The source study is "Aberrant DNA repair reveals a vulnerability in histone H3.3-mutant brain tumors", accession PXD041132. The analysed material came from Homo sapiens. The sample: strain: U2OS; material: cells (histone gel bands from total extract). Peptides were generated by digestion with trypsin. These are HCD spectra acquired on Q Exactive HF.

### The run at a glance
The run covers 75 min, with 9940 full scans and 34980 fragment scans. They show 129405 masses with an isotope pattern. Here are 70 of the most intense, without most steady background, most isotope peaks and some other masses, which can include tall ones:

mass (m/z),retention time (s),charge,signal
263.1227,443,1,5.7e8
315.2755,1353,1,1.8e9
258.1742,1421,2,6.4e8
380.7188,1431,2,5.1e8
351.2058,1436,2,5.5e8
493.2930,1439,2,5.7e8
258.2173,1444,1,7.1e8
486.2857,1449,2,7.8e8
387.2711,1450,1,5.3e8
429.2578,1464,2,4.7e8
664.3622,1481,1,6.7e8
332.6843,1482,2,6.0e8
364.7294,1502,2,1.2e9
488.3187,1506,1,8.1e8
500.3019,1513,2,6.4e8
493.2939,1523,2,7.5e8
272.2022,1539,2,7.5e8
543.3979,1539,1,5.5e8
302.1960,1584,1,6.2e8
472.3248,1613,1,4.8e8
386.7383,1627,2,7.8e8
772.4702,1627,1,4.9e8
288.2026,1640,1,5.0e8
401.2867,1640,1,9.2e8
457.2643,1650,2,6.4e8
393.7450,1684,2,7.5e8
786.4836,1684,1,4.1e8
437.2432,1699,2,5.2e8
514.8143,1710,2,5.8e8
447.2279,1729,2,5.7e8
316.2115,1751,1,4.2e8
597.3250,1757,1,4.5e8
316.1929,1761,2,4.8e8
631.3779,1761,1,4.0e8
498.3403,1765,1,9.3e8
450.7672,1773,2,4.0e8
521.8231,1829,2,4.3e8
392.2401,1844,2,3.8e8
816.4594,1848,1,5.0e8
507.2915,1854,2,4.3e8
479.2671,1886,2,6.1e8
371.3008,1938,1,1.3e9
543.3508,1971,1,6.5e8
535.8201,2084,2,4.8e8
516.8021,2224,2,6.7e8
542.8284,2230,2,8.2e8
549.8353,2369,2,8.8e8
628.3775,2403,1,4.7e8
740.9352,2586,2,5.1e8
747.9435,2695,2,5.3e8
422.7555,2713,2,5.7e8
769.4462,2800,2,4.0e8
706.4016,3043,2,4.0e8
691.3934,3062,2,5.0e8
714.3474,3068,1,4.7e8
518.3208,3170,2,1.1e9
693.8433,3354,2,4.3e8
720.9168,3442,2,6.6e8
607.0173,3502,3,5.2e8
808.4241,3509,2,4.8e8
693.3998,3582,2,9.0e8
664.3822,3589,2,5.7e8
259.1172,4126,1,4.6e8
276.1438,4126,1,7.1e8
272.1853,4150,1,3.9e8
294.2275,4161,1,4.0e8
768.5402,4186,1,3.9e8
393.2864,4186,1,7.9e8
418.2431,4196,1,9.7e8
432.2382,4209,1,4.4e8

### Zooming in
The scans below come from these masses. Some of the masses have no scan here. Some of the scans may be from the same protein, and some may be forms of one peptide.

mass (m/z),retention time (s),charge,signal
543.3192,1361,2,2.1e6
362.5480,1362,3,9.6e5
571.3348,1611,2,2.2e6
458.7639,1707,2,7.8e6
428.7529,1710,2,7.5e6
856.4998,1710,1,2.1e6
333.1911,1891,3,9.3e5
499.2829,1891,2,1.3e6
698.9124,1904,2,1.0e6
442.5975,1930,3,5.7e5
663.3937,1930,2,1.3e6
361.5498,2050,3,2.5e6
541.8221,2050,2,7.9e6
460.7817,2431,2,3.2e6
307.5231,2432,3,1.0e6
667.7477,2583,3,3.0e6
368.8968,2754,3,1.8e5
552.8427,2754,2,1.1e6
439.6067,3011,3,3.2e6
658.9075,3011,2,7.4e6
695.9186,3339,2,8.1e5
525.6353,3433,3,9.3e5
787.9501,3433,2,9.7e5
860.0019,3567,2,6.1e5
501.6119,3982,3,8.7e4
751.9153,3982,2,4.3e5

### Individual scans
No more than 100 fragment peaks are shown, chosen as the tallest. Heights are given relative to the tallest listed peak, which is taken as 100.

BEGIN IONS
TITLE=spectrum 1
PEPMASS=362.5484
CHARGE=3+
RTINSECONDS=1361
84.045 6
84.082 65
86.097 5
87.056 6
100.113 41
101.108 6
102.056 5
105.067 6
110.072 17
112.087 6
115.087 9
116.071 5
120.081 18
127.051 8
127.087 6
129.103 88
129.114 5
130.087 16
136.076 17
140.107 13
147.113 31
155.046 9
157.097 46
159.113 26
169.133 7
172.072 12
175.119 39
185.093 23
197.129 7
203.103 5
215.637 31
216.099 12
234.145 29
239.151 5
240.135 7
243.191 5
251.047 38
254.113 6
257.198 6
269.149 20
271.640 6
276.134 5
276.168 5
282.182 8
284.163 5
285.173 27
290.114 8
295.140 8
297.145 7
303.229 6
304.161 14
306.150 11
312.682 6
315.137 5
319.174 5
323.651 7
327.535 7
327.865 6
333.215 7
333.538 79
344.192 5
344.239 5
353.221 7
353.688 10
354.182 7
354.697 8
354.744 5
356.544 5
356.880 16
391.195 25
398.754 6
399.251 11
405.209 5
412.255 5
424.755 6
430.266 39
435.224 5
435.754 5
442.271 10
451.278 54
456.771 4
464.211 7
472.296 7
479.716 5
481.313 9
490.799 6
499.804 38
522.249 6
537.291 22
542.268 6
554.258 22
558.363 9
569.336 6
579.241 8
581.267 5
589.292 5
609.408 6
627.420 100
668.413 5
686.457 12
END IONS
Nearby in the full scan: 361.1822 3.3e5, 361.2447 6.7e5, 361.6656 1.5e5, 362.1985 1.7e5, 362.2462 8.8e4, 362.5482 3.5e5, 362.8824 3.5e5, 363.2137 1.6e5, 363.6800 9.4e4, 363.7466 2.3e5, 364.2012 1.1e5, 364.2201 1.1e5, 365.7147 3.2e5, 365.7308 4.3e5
Ranking:
#1 SPSQKKPVSK: 0.99
From: Core histone macro-H2A.1 (MACROH2A1, O75367)
Fragment annotation: 147.113 (y1); 234.145 (y2); 333.215 (y3); 430.266 (y4); 215.637 (y4^2); 558.363 (y5); 686.457 (y6); 451.278 (y8^2); 499.804 (y9^2); 333.538 (y9^3); 185.093 (b2); 129.103 (y1-H2O); 130.087 (y1-NH3); 412.255 (y4-H2O); 398.754 (y7-H2O^2); 399.251 (y7-NH3^2); 442.271 (y8-H2O^2); 490.799 (y9-H2O^2); 254.113 (b3-H2O); 157.097 (a2); 356.544 (prec-H2O^3); 284.163 (internal-PVS); 344.192 (internal-SQK); 84.045 (imm(Q-NH3)); 84.082 (imm(K-NH3)); 101.108 (imm(K))

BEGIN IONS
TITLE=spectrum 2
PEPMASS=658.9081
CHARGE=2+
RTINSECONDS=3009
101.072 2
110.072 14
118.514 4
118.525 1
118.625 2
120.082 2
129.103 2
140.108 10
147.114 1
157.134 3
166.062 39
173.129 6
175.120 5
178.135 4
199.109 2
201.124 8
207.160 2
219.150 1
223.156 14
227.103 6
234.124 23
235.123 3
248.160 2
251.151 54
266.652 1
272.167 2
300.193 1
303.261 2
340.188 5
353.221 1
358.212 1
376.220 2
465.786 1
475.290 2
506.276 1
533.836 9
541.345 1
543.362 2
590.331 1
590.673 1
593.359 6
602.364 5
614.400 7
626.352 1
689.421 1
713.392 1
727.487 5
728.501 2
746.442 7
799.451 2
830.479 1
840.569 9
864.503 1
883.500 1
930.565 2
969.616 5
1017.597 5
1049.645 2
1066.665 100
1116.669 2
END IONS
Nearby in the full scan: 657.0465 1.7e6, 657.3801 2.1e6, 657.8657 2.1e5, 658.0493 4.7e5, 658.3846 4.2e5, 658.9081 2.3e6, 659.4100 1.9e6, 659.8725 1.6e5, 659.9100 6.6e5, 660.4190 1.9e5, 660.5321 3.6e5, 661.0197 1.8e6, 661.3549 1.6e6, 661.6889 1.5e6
Ranking:
#1 IHPELLAK(+56.03)K(+56.03)R: 0.90
From: Core histone macro-H2A.1 (MACROH2A1, O75367) (or a close relative)
Fragment annotation: 175.120 (y1); 543.362 (y3); 614.400 (y4); 727.487 (y5); 840.569 (y6); 969.616 (y7); 1066.665 (y8); 533.836 (y8^2); 602.364 (y9^2); 251.151 (b2); 590.331 (b5); 1049.645 (y8-NH3); 593.359 (y9-H2O^2); 223.156 (a2); 199.109 (internal-PE-CO); 227.103 (internal-PE); 340.188 (internal-PEL); 110.072 (imm(H))

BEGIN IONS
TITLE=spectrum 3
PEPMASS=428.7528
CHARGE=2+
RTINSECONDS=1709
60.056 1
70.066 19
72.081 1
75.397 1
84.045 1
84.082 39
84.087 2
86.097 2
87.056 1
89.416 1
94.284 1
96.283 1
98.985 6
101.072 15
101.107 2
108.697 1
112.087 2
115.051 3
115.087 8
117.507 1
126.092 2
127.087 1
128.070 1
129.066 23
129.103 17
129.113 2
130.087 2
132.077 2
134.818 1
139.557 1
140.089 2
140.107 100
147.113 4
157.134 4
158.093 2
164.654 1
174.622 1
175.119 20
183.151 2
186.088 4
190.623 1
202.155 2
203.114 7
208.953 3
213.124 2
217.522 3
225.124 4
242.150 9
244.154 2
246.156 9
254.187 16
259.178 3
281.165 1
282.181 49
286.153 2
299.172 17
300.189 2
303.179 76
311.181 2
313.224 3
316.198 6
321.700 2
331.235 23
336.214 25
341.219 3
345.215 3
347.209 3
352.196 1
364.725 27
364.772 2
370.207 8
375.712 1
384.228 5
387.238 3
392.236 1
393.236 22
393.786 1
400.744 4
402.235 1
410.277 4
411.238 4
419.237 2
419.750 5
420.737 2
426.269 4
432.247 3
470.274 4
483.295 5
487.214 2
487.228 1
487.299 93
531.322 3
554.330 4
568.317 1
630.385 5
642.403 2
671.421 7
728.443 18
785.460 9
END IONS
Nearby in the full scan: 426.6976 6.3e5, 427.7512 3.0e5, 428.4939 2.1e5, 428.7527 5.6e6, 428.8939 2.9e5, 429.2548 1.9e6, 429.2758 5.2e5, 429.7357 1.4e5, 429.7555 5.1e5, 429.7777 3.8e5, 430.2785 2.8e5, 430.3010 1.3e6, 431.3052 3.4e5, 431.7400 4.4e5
Ranking:
#1 AGGK(+56.03)K(+56.03)GAR: 0.90
From: Core histone macro-H2A.1 (MACROH2A1, O75367)
Fragment annotation: 175.119 (y1); 246.156 (y2); 303.179 (y3); 487.299 (y4); 244.154 (y4^2); 671.421 (y5); 336.214 (y5^2); 728.443 (y6); 364.725 (y6^2); 785.460 (y7); 393.236 (y7^2); 129.066 (b2); 186.088 (b3); 370.207 (b4); 554.330 (b5); 286.153 (y3-NH3); 470.274 (y4-NH3); 352.196 (b4-H2O); 101.072 (a2); 158.093 (a3); 419.750 (prec-H2O^2); 87.056 (internal-GG-CO); 115.051 (internal-GG); 242.150 (internal-GK(+56.03)); 299.172 (internal-GGK(+56.03)); 426.269 (internal-GK(+56.03)K(+56.03)); 483.295 (internal-GGK(+56.03)K(+56.03)); 112.087 (imm(R-NH3)); 129.113 (imm(R))

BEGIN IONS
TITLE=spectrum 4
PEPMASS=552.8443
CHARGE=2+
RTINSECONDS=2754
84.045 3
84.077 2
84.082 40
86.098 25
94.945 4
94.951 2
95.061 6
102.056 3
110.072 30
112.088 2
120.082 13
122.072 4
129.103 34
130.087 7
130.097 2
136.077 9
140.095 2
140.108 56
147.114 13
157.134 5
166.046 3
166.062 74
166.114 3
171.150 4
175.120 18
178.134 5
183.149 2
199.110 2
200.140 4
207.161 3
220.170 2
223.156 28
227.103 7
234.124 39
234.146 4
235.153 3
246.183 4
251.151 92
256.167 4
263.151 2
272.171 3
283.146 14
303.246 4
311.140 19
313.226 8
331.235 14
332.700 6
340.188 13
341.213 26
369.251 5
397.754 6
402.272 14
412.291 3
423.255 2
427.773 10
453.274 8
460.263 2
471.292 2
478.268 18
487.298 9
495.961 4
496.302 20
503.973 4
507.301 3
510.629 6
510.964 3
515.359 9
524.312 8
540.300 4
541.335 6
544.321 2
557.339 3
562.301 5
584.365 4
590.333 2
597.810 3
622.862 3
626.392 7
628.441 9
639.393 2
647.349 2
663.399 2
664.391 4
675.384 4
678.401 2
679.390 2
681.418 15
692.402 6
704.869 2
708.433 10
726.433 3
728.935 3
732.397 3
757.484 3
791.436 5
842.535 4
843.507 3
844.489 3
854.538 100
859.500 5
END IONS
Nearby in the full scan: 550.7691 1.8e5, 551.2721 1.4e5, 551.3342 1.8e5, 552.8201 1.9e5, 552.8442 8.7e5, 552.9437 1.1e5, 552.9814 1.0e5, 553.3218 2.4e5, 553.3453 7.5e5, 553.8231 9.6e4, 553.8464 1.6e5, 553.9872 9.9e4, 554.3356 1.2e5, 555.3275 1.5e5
Compared with scan 2, this peptide measures about 212.13 Da lighter. The peaks in common include that scan's b2 and b5. Shifted by that mass: that scan's y3 to 331.235 (y2 here), y4 to 402.272 (y3 here), y5 to 515.359 (y4 here), y6 to 628.441 (y5 here), y7 to 757.484 (y6 here).
Ranking:
#1 IHPELLAK(+56.03)K: 0.90
From: Core histone macro-H2A.1 (MACROH2A1, O75367) (or a close relative)
Fragment annotation: 147.114 (y1); 331.235 (y2); 402.272 (y3); 515.359 (y4); 628.441 (y5); 757.484 (y6); 854.538 (y7); 427.773 (y7^2); 496.302 (y8^2); 251.151 (b2); 590.333 (b5); 129.103 (y1-H2O); 130.087 (y1-NH3); 313.226 (y2-H2O); 487.298 (y8-H2O^2); 223.156 (a2); 340.188 (internal-PEL); 369.251 (internal-LAK(+56.03)); 453.274 (internal-PELL); 524.312 (internal-PELLA); 708.433 (internal-PELLAK(+56.03)); 84.045 (imm(E-H2O)); 84.082 (imm(K-NH3)); 86.098 (imm(L/I)); 102.056 (imm(E)); 110.072 (imm(H))

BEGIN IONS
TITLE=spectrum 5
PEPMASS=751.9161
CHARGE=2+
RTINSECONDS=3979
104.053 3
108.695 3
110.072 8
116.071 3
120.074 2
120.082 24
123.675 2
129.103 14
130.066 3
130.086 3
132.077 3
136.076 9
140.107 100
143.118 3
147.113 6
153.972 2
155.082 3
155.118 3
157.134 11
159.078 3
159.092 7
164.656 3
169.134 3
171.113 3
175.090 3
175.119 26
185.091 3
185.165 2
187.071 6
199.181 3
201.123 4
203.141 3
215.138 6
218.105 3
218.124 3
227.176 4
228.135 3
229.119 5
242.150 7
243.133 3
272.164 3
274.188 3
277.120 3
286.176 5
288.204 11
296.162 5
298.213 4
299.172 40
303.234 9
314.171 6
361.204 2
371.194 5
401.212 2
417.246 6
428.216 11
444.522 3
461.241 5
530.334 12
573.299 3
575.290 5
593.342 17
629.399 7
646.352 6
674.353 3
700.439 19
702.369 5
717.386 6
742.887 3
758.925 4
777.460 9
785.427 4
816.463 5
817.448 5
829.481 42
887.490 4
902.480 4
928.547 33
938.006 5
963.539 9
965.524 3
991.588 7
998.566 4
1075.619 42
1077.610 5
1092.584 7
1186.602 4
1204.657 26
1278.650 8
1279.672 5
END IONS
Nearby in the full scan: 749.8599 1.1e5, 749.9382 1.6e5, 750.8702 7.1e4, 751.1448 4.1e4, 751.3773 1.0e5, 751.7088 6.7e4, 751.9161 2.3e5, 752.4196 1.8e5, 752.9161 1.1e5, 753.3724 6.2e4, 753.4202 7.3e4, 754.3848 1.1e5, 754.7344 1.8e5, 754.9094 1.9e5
Ranking:
#1 GGK(+56.03)EFVEAVLELR: 0.90
From: Core histone macro-H2A.1 (MACROH2A1, O75367)
Fragment annotation: 175.119 (y1); 288.204 (y2); 417.246 (y3); 530.334 (y4); 629.399 (y5); 700.439 (y6); 829.481 (y7); 928.547 (y8); 1075.619 (y9); 1204.657 (y10); 299.172 (b3); 428.216 (b4); 575.290 (b5); 674.353 (b6); 143.118 (internal-AV-CO); 171.113 (internal-AV); 201.123 (internal-VE-CO); 215.138 (internal-LE-CO); 229.119 (internal-VE); 242.150 (internal-GK(+56.03)); 243.133 (internal-LE); 277.120 (internal-EF); 286.176 (internal-K(+56.03)E-CO); 296.162 (internal-K(+56.03)E-H2O); 314.171 (internal-K(+56.03)E); 371.194 (internal-GK(+56.03)E); 461.241 (internal-K(+56.03)EF); 120.082 (imm(F))

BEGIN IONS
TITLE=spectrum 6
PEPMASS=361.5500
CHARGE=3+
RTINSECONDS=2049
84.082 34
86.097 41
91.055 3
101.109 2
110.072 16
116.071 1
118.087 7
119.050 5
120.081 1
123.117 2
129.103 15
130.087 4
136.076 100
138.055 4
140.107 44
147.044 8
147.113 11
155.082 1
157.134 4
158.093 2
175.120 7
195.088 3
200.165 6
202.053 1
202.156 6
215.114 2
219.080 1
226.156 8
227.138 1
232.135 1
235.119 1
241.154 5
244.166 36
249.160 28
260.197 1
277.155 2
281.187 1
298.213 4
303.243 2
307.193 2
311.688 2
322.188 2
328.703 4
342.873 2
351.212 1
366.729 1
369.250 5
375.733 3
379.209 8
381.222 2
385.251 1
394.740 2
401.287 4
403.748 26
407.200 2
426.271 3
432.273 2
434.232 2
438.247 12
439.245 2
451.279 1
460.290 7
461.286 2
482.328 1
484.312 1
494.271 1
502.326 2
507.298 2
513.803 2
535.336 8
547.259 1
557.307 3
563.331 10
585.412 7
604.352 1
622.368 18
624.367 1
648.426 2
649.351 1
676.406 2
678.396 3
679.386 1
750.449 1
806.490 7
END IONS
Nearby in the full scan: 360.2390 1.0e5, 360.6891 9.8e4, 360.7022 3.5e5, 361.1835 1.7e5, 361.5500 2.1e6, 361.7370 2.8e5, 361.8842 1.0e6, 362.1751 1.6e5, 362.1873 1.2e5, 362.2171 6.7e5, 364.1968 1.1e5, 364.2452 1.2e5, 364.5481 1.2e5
Ranking:
#1 YIK(+56.03)K(+56.03)GHPK: 0.90
From: Core histone macro-H2A.1 (MACROH2A1, O75367)
Fragment annotation: 147.113 (y1); 244.166 (y2); 381.222 (y3); 438.247 (y4); 622.368 (y5); 311.688 (y5^2); 806.490 (y6); 403.748 (y6^2); 460.290 (y7^2); 277.155 (b2); 129.103 (y1-H2O); 130.087 (y1-NH3); 226.156 (y2-H2O); 227.138 (y2-NH3); 249.160 (a2); 195.088 (internal-GH); 235.119 (internal-HP); 298.213 (internal-IK(+56.03)); 369.250 (internal-K(+56.03)K(+56.03)); 379.209 (internal-K(+56.03)GH); 426.271 (internal-K(+56.03)K(+56.03)G); 563.331 (internal-K(+56.03)K(+56.03)GH); 84.082 (imm(K-NH3)); 86.097 (imm(L/I)); 101.109 (imm(K)); 110.072 (imm(H)); 136.076 (imm(Y))

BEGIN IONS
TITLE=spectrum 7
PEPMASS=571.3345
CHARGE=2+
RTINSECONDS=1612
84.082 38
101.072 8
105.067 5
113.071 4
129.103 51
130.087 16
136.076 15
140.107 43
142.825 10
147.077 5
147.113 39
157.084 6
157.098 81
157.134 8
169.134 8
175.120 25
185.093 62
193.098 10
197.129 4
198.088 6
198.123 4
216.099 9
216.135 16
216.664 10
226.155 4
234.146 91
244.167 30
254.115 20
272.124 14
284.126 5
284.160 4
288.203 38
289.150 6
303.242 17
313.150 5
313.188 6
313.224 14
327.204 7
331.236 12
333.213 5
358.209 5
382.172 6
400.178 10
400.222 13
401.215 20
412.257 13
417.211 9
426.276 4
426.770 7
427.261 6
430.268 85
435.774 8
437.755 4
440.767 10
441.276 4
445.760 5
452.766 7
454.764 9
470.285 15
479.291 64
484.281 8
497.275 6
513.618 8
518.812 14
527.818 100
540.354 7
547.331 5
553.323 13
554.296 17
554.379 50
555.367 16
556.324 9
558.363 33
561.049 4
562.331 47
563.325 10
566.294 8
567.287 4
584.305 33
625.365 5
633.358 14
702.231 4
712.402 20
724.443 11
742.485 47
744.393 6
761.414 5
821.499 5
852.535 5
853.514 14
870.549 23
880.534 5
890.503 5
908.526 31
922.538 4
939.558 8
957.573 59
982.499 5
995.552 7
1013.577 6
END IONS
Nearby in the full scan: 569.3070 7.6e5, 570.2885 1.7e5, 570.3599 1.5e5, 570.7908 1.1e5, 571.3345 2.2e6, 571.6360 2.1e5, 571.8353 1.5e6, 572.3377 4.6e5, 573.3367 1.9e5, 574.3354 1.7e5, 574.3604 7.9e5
Relative to scan 1, the neutral mass is about 56.03 Da heavier. Recurring here: scan 1's b2, y1, y2, y3, y4 and y5. Moved by the same mass, divided by the ion's charge: that scan's y6 to 742.485, y8^2 to 479.291, y9^2 to 527.818.
Ranking:
#1 SPSQK(+56.03)KPVSK: 0.90
From: Core histone macro-H2A.1 (MACROH2A1, O75367)
Fragment annotation: 147.113 (y1); 234.146 (y2); 333.213 (y3); 430.268 (y4); 558.363 (y5); 742.485 (y6); 870.549 (y7); 435.774 (y7^2); 957.573 (y8); 479.291 (y8^2); 527.818 (y9^2); 185.093 (b2); 272.124 (b3); 584.305 (b5); 712.402 (b6); 908.526 (b8); 454.764 (b8^2); 995.552 (b9); 129.103 (y1-H2O); 130.087 (y1-NH3); 216.135 (y2-H2O); 412.257 (y4-H2O); 540.354 (y5-H2O); 852.535 (y7-H2O); 853.514 (y7-NH3); 426.770 (y7-H2O^2); 427.261 (y7-NH3^2); 939.558 (y8-H2O); 470.285 (y8-H2O^2); 518.812 (y9-H2O^2); 254.115 (b3-H2O); 382.172 (b4-H2O); 566.294 (b5-H2O); 445.760 (b8-H2O^2); 157.098 (a2); 562.331 (prec-H2O^2); 169.134 (internal-PV-CO); 197.129 (internal-PV); 198.088 (internal-SQ-H2O); 216.099 (internal-SQ); 226.155 (internal-KP); 284.160 (internal-PVS); 313.150 (internal-PSQ); 313.188 (internal-QK(+56.03)); 313.224 (internal-K(+56.03)K); 400.222 (internal-SQK(+56.03)); 497.275 (internal-PSQK(+56.03)); 625.365 (internal-PSQK(+56.03)K); 84.082 (imm(K-NH3)); 101.072 (imm(Q))

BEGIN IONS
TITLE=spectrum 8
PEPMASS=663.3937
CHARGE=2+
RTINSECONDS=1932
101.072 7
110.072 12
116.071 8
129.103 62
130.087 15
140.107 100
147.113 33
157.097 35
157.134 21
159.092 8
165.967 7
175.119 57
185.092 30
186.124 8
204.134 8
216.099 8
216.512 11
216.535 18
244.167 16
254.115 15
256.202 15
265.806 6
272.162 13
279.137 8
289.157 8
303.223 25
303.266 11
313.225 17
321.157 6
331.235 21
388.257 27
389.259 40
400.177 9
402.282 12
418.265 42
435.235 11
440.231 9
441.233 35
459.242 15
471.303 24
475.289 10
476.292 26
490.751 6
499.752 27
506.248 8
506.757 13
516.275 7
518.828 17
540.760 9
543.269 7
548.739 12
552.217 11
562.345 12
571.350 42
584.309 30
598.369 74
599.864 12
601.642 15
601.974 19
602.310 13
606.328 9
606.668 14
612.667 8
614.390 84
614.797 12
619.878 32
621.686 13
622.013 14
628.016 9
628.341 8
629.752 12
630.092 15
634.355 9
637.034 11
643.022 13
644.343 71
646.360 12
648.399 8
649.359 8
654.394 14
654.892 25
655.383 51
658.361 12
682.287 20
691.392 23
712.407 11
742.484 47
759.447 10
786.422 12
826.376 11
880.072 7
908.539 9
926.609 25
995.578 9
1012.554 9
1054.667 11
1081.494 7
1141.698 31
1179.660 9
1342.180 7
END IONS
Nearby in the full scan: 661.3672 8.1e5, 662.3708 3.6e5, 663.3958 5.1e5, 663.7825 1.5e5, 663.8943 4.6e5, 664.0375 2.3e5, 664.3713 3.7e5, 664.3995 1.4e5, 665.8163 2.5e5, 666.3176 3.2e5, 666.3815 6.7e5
Relative to scan 7, this peptide measures about 184.12 Da heavier. The peaks in common include that scan's b2, b5, b6 and y1. Moved by the same mass: scan 7's b9 to 1179.660 (b10 here), y2 to 418.265 (y3 here), y4 to 614.390 (y5 here), y5 to 742.484 (y6 here), y6 to 926.609 (y7 here).
Ranking:
#1 SPSQK(+56.03)KPVSK(+56.03)K: 0.90
From: Core histone macro-H2A.1 (MACROH2A1, O75367)
Fragment annotation: 147.113 (y1); 331.235 (y2); 418.265 (y3); 614.390 (y5); 742.484 (y6); 926.609 (y7); 1054.667 (y8); 1141.698 (y9); 571.350 (y9^2); 619.878 (y10^2); 185.092 (b2); 400.177 (b4); 584.309 (b5); 712.407 (b6); 1179.660 (b10); 129.103 (y1-H2O); 130.087 (y1-NH3); 313.225 (y2-H2O); 518.828 (y8-H2O^2); 562.345 (y9-H2O^2); 254.115 (b3-H2O); 157.097 (a2); 654.394 (prec-H2O^2); 654.892 (prec-NH3^2); 101.072 (imm(Q))

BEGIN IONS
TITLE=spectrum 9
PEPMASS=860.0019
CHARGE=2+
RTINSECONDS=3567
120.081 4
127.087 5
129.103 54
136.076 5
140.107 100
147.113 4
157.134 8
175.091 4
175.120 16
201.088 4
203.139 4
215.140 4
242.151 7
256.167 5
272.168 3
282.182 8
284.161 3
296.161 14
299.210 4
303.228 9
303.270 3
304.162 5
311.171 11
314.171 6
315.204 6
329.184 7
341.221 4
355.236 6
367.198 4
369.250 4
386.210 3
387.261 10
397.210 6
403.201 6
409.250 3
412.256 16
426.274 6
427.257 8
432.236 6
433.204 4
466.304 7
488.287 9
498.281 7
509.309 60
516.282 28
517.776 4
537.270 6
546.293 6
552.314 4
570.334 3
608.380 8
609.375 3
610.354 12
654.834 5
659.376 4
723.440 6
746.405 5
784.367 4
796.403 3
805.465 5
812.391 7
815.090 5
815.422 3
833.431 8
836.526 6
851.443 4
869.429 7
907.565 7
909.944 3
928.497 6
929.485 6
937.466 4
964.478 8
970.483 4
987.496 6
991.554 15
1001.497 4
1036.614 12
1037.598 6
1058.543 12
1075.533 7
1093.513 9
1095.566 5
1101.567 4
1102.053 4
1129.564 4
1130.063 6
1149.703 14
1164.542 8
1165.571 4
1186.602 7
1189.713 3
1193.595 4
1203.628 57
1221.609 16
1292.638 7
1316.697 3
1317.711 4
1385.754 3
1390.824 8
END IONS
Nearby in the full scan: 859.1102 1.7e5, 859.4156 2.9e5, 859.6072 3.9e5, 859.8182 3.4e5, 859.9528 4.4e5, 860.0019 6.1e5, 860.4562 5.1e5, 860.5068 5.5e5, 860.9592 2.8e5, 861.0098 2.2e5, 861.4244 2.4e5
Ranking:
#1 GSK(+56.03)GK(+56.03)LEAIITPPPAK: 0.90
From: Core histone macro-H2A.1 (MACROH2A1, O75367)
Fragment annotation: 147.113 (y1); 315.204 (y3); 412.256 (y4); 509.309 (y5); 610.354 (y6); 723.440 (y7); 836.526 (y8); 907.565 (y9); 1036.614 (y10); 1149.703 (y11); 1390.824 (y13); 329.184 (b3); 386.210 (b4); 570.334 (b5); 129.103 (y1-H2O); 311.171 (b3-H2O); 552.314 (b5-H2O); 296.161 (internal-TPP); 314.171 (internal-LEA); 355.236 (internal-GK(+56.03)L); 426.274 (internal-K(+56.03)GK(+56.03)); 427.257 (internal-K(+56.03)LE)

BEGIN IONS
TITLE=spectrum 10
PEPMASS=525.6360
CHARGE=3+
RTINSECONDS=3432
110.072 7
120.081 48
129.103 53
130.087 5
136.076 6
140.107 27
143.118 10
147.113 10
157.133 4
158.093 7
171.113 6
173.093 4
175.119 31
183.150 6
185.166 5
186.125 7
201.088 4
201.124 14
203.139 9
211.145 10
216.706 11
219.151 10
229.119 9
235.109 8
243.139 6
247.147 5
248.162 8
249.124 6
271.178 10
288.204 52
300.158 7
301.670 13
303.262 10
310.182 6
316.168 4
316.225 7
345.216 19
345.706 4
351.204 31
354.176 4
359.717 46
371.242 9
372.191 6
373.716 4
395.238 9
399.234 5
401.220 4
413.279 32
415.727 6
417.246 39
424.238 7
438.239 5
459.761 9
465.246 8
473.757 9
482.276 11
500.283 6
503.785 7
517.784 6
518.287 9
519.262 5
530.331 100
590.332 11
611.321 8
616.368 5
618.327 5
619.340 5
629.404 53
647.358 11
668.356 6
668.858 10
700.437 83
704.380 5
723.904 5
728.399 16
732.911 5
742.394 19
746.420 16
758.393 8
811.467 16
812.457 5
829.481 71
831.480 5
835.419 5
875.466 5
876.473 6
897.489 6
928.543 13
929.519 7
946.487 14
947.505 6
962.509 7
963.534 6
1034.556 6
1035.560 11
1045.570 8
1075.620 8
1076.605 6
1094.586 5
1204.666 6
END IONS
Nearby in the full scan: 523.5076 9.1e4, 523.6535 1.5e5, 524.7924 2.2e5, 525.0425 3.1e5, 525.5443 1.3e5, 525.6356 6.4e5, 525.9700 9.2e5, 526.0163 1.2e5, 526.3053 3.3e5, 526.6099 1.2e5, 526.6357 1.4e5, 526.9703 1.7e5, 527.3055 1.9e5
Compared with scan 5, the neutral mass is about 72.07 Da heavier. The peaks in common include that scan's y3, y4, y5, y6, y7, y8, y9 and y10. Moved by the same mass: scan 5's b3 to 371.242 (b4 here), b4 to 500.283 (b5 here), b5 to 647.358 (b6 here), b6 to 746.420 (b7 here).
Ranking:
#1 KGGKEFVEAVLELR: 0.99
From: Core histone macro-H2A.1 (MACROH2A1, O75367)
Fragment annotation: 175.119 (y1); 288.204 (y2); 417.246 (y3); 530.331 (y4); 629.404 (y5); 700.437 (y6); 829.481 (y7); 928.543 (y8); 1075.620 (y9); 1204.666 (y10); 723.904 (y13^2); 186.125 (b2); 371.242 (b4); 500.283 (b5); 647.358 (b6); 746.420 (b7); 373.716 (b7^2); 875.466 (b8); 438.239 (b8^2); 473.757 (b9^2); 1045.570 (b10); 158.093 (y1-NH3); 271.178 (y2-NH3); 399.234 (y3-H2O); 811.467 (y7-H2O); 812.457 (y7-NH3); 482.276 (b5-H2O); 465.246 (b9-NH3^2); 143.118 (internal-AV-CO); 171.113 (internal-AV); 173.093 (internal-EA-CO); 201.088 (internal-EA); 201.124 (internal-VE-CO); 219.151 (internal-FV-CO); 229.119 (internal-VE); 247.147 (internal-FV); 300.158 (internal-VEA); 372.191 (internal-GGKE); 120.081 (imm(F))

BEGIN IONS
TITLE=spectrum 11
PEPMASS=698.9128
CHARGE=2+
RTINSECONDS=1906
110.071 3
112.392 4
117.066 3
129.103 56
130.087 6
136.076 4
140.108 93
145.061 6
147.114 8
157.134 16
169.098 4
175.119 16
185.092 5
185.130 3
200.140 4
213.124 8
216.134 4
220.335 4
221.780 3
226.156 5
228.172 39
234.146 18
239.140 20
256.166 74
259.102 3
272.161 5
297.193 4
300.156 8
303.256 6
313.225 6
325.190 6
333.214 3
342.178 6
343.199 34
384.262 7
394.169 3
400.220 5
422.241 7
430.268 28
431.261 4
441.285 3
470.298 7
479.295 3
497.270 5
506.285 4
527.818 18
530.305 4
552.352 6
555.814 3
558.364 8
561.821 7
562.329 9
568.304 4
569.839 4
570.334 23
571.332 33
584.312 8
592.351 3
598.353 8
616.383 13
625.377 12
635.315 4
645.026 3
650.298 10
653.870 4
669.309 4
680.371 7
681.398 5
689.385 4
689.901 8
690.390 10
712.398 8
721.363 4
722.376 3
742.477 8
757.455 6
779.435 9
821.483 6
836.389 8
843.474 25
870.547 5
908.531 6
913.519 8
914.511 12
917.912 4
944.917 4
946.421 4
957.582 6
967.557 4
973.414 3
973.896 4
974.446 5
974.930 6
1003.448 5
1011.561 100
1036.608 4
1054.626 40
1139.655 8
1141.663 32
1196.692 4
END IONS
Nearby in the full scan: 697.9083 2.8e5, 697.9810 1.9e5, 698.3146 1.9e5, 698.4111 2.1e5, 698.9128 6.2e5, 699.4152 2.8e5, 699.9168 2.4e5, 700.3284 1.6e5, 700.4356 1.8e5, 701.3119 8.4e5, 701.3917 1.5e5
Compared with scan 7, this peptide measures about 255.16 Da heavier. The peaks in common include scan 7's y3, y4, y5, y6, y7, y8, y8^2 and y9^2. Moved by the same mass: that scan's b6 to 967.557 (b8 here).
Ranking:
#1 AK(+56.03)SPSQK(+56.03)KPVSK: 0.85
From: Core histone macro-H2A.1 (MACROH2A1, O75367)
Fragment annotation: 147.114 (y1); 234.146 (y2); 333.214 (y3); 430.268 (y4); 558.364 (y5); 742.477 (y6); 870.547 (y7); 957.582 (y8); 479.295 (y8^2); 1054.626 (y9); 527.818 (y9^2); 1141.663 (y10); 571.332 (y10^2); 256.166 (b2); 343.199 (b3); 967.557 (b8); 129.103 (y1-H2O); 130.087 (y1-NH3); 216.134 (y2-H2O); 1036.608 (y9-H2O); 562.329 (y10-H2O^2); 239.140 (b2-NH3); 325.190 (b3-H2O); 422.241 (b4-H2O); 228.172 (a2); 689.901 (prec-H2O^2); 400.220 (internal-SQK(+56.03)); 441.285 (internal-QK(+56.03)K); 497.270 (internal-PSQK(+56.03))

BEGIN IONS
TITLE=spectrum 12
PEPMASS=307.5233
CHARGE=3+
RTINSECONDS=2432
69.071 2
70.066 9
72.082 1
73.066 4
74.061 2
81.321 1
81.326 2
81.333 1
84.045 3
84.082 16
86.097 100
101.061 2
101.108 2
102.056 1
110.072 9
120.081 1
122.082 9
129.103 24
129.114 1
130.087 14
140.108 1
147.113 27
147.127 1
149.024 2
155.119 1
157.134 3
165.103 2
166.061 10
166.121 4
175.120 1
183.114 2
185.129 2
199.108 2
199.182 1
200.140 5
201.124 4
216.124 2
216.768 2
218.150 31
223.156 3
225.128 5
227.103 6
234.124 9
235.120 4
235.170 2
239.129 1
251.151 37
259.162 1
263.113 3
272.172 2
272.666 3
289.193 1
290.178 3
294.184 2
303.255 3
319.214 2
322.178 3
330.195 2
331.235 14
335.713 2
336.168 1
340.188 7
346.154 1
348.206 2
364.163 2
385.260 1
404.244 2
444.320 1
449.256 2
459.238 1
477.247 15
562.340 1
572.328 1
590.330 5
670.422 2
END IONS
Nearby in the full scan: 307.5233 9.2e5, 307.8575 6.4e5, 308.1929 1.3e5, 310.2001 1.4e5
Relative to scan 4, this peptide measures about 184.13 Da lighter. Recurring here: scan 4's b2, b5 and y1. Shifted by that mass, divided by the ion's charge: that scan's y3 to 218.150 (y2 here), y4 to 331.235 (y3 here), y5 to 444.320 (y4 here), y7 to 670.422 (y6 here), y7^2 to 335.713 (y6^2 here).
Ranking:
#1 IHPELLAK: 0.99
From: Core histone macro-H2A.1 (MACROH2A1, O75367) (or a close relative)
Fragment annotation: 147.113 (y1); 74.061 (y1^2); 218.150 (y2); 331.235 (y3); 166.121 (y3^2); 444.320 (y4); 670.422 (y6); 335.713 (y6^2); 404.244 (y7^2); 251.151 (b2); 348.206 (b3); 477.247 (b4); 239.129 (b4^2); 590.330 (b5); 129.103 (y1-H2O); 130.087 (y1-NH3); 200.140 (y2-H2O); 201.124 (y2-NH3); 330.195 (b3-H2O); 459.238 (b4-H2O); 572.328 (b5-H2O); 223.156 (a2); 449.256 (a4); 562.340 (a5); 157.134 (internal-LA-CO); 185.129 (internal-LA); 199.108 (internal-PE-CO); 227.103 (internal-PE); 235.120 (internal-HP); 322.178 (internal-PEL-H2O); 340.188 (internal-PEL); 346.154 (internal-HPE-H2O); 364.163 (internal-HPE); 70.066 (imm(P)); 84.045 (imm(E-H2O)); 84.082 (imm(K-NH3)); 86.097 (imm(L/I)); 101.108 (imm(K)); 102.056 (imm(E)); 110.072 (imm(H))

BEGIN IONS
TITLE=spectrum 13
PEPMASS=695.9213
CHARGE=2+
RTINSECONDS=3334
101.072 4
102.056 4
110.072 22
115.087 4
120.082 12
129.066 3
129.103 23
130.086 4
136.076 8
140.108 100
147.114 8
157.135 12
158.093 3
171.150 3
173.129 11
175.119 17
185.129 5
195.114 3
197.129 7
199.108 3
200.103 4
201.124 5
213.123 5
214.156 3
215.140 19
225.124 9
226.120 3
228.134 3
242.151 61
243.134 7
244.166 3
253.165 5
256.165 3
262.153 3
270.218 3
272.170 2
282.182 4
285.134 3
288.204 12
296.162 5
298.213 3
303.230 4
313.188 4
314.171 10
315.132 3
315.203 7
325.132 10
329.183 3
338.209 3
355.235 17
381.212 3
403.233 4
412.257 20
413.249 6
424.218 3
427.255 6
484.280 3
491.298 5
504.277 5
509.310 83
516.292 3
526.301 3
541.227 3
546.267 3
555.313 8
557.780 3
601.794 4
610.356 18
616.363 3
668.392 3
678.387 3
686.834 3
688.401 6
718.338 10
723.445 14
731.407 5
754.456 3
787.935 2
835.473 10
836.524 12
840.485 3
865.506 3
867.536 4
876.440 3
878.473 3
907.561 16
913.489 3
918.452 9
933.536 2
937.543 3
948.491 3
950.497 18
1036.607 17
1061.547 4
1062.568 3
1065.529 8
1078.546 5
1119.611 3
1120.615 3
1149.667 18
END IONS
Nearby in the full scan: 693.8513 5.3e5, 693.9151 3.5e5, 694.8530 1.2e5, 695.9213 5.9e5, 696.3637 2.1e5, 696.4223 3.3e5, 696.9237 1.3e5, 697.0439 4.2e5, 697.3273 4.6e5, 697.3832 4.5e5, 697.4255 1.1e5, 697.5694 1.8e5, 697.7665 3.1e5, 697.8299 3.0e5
Compared with scan 9, the neutral mass is about 328.16 Da lighter. The peaks in common include that scan's y3, y4, y5, y6, y7, y8, y9 and y10.
Ranking:
#1 GK(+56.03)LEAIITPPPAK: 0.90
From: Core histone macro-H2A.1 (MACROH2A1, O75367)
Fragment annotation: 147.114 (y1); 315.203 (y3); 412.257 (y4); 509.310 (y5); 610.356 (y6); 723.445 (y7); 836.524 (y8); 907.561 (y9); 1036.607 (y10); 242.151 (b2); 355.235 (b3); 484.280 (b4); 555.313 (b5); 668.392 (b6); 129.103 (y1-H2O); 130.086 (y1-NH3); 201.124 (y2-NH3); 225.124 (b2-NH3); 338.209 (b3-NH3); 865.506 (b8-NH3); 214.156 (a2); 296.162 (internal-TPP); 298.213 (internal-AII); 314.171 (internal-LEA); 427.255 (internal-K(+56.03)LE); 102.056 (imm(E))

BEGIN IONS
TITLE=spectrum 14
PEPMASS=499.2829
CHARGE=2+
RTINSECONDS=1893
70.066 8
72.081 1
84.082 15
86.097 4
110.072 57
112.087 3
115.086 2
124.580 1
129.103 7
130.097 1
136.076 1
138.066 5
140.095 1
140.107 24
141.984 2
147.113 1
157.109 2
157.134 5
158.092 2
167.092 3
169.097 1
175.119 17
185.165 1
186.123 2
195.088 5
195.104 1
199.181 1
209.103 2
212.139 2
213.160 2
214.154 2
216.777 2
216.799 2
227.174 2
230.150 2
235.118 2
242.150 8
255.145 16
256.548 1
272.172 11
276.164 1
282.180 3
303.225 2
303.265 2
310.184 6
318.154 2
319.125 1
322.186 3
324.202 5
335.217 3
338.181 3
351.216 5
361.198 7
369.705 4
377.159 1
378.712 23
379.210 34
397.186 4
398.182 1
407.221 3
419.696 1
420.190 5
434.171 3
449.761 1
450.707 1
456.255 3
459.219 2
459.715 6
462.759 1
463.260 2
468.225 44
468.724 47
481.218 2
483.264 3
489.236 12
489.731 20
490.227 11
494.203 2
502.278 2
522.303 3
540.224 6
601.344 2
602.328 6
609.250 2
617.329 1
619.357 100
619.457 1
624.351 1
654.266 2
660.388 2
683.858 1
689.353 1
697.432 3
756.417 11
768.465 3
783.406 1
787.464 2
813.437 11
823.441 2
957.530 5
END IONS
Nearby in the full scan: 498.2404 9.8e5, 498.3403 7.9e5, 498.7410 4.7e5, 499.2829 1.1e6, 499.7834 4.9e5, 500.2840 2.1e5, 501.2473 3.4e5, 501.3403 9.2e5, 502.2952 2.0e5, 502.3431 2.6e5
Ranking:
#1 K(+56.03)GHPK(+56.03)YR: 0.90
From: Core histone macro-H2A.1 (MACROH2A1, O75367)
Fragment annotation: 175.119 (y1); 338.181 (y2); 522.303 (y3); 619.357 (y4); 310.184 (y4^2); 756.417 (y5); 378.712 (y5^2); 813.437 (y6); 407.221 (y6^2); 242.150 (b2); 379.210 (b3); 660.388 (b5); 823.441 (b6); 157.109 (y1-H2O); 158.092 (y1-NH3); 601.344 (y4-H2O); 602.328 (y4-NH3); 361.198 (b3-H2O); 322.186 (b5-NH3^2); 157.134 (a1); 214.154 (a2); 351.216 (a3); 167.092 (internal-GH-CO); 195.088 (internal-GH); 235.118 (internal-HP); 282.180 (internal-PK(+56.03)); 70.066 (imm(P)); 110.072 (imm(H)); 112.087 (imm(R-NH3)); 136.076 (imm(Y))

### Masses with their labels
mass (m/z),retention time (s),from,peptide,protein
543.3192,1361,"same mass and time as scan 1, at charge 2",SPSQKKPVSK,MACROH2A1
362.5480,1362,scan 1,SPSQKKPVSK,MACROH2A1
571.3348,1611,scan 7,SPSQK(+56.03)KPVSK,MACROH2A1
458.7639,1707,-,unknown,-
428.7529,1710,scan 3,AGGK(+56.03)K(+56.03)GAR,MACROH2A1
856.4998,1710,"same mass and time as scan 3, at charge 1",AGGK(+56.03)K(+56.03)GAR,MACROH2A1
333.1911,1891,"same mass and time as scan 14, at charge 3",K(+56.03)GHPK(+56.03)YR,MACROH2A1
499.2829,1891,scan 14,K(+56.03)GHPK(+56.03)YR,MACROH2A1
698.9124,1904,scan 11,AK(+56.03)SPSQK(+56.03)KPVSK,MACROH2A1
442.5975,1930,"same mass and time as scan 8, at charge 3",SPSQK(+56.03)KPVSK(+56.03)K,MACROH2A1
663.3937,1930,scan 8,SPSQK(+56.03)KPVSK(+56.03)K,MACROH2A1
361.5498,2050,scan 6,YIK(+56.03)K(+56.03)GHPK,MACROH2A1
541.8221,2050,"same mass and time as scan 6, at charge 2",YIK(+56.03)K(+56.03)GHPK,MACROH2A1
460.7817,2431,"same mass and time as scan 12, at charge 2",IHPELLAK,MACROH2A1 (or a close relative)
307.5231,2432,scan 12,IHPELLAK,MACROH2A1 (or a close relative)
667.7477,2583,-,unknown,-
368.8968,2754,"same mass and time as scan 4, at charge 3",IHPELLAK(+56.03)K,MACROH2A1 (or a close relative)
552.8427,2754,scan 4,IHPELLAK(+56.03)K,MACROH2A1 (or a close relative)
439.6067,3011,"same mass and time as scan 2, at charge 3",IHPELLAK(+56.03)K(+56.03)R,MACROH2A1 (or a close relative)
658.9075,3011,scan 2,IHPELLAK(+56.03)K(+56.03)R,MACROH2A1 (or a close relative)
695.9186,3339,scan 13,GK(+56.03)LEAIITPPPAK,MACROH2A1
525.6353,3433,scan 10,KGGKEFVEAVLELR,MACROH2A1
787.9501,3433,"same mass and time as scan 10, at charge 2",KGGKEFVEAVLELR,MACROH2A1
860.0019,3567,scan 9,GSK(+56.03)GK(+56.03)LEAIITPPPAK,MACROH2A1
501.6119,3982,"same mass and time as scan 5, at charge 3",GGK(+56.03)EFVEAVLELR,MACROH2A1
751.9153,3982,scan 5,GGK(+56.03)EFVEAVLELR,MACROH2A1

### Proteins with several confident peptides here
- Scans 1, 2, 3, 4, 5, 6, 7, 8, 9, 10, 11, 12, 13 and 14: 13 peptides of Core histone macro-H2A.1 (MACROH2A1, O75367). These scans cover residues 31-40, 109-134, 136-156 and 233-246 of its 369 residues. 3 of the peptides could also come from a close relative.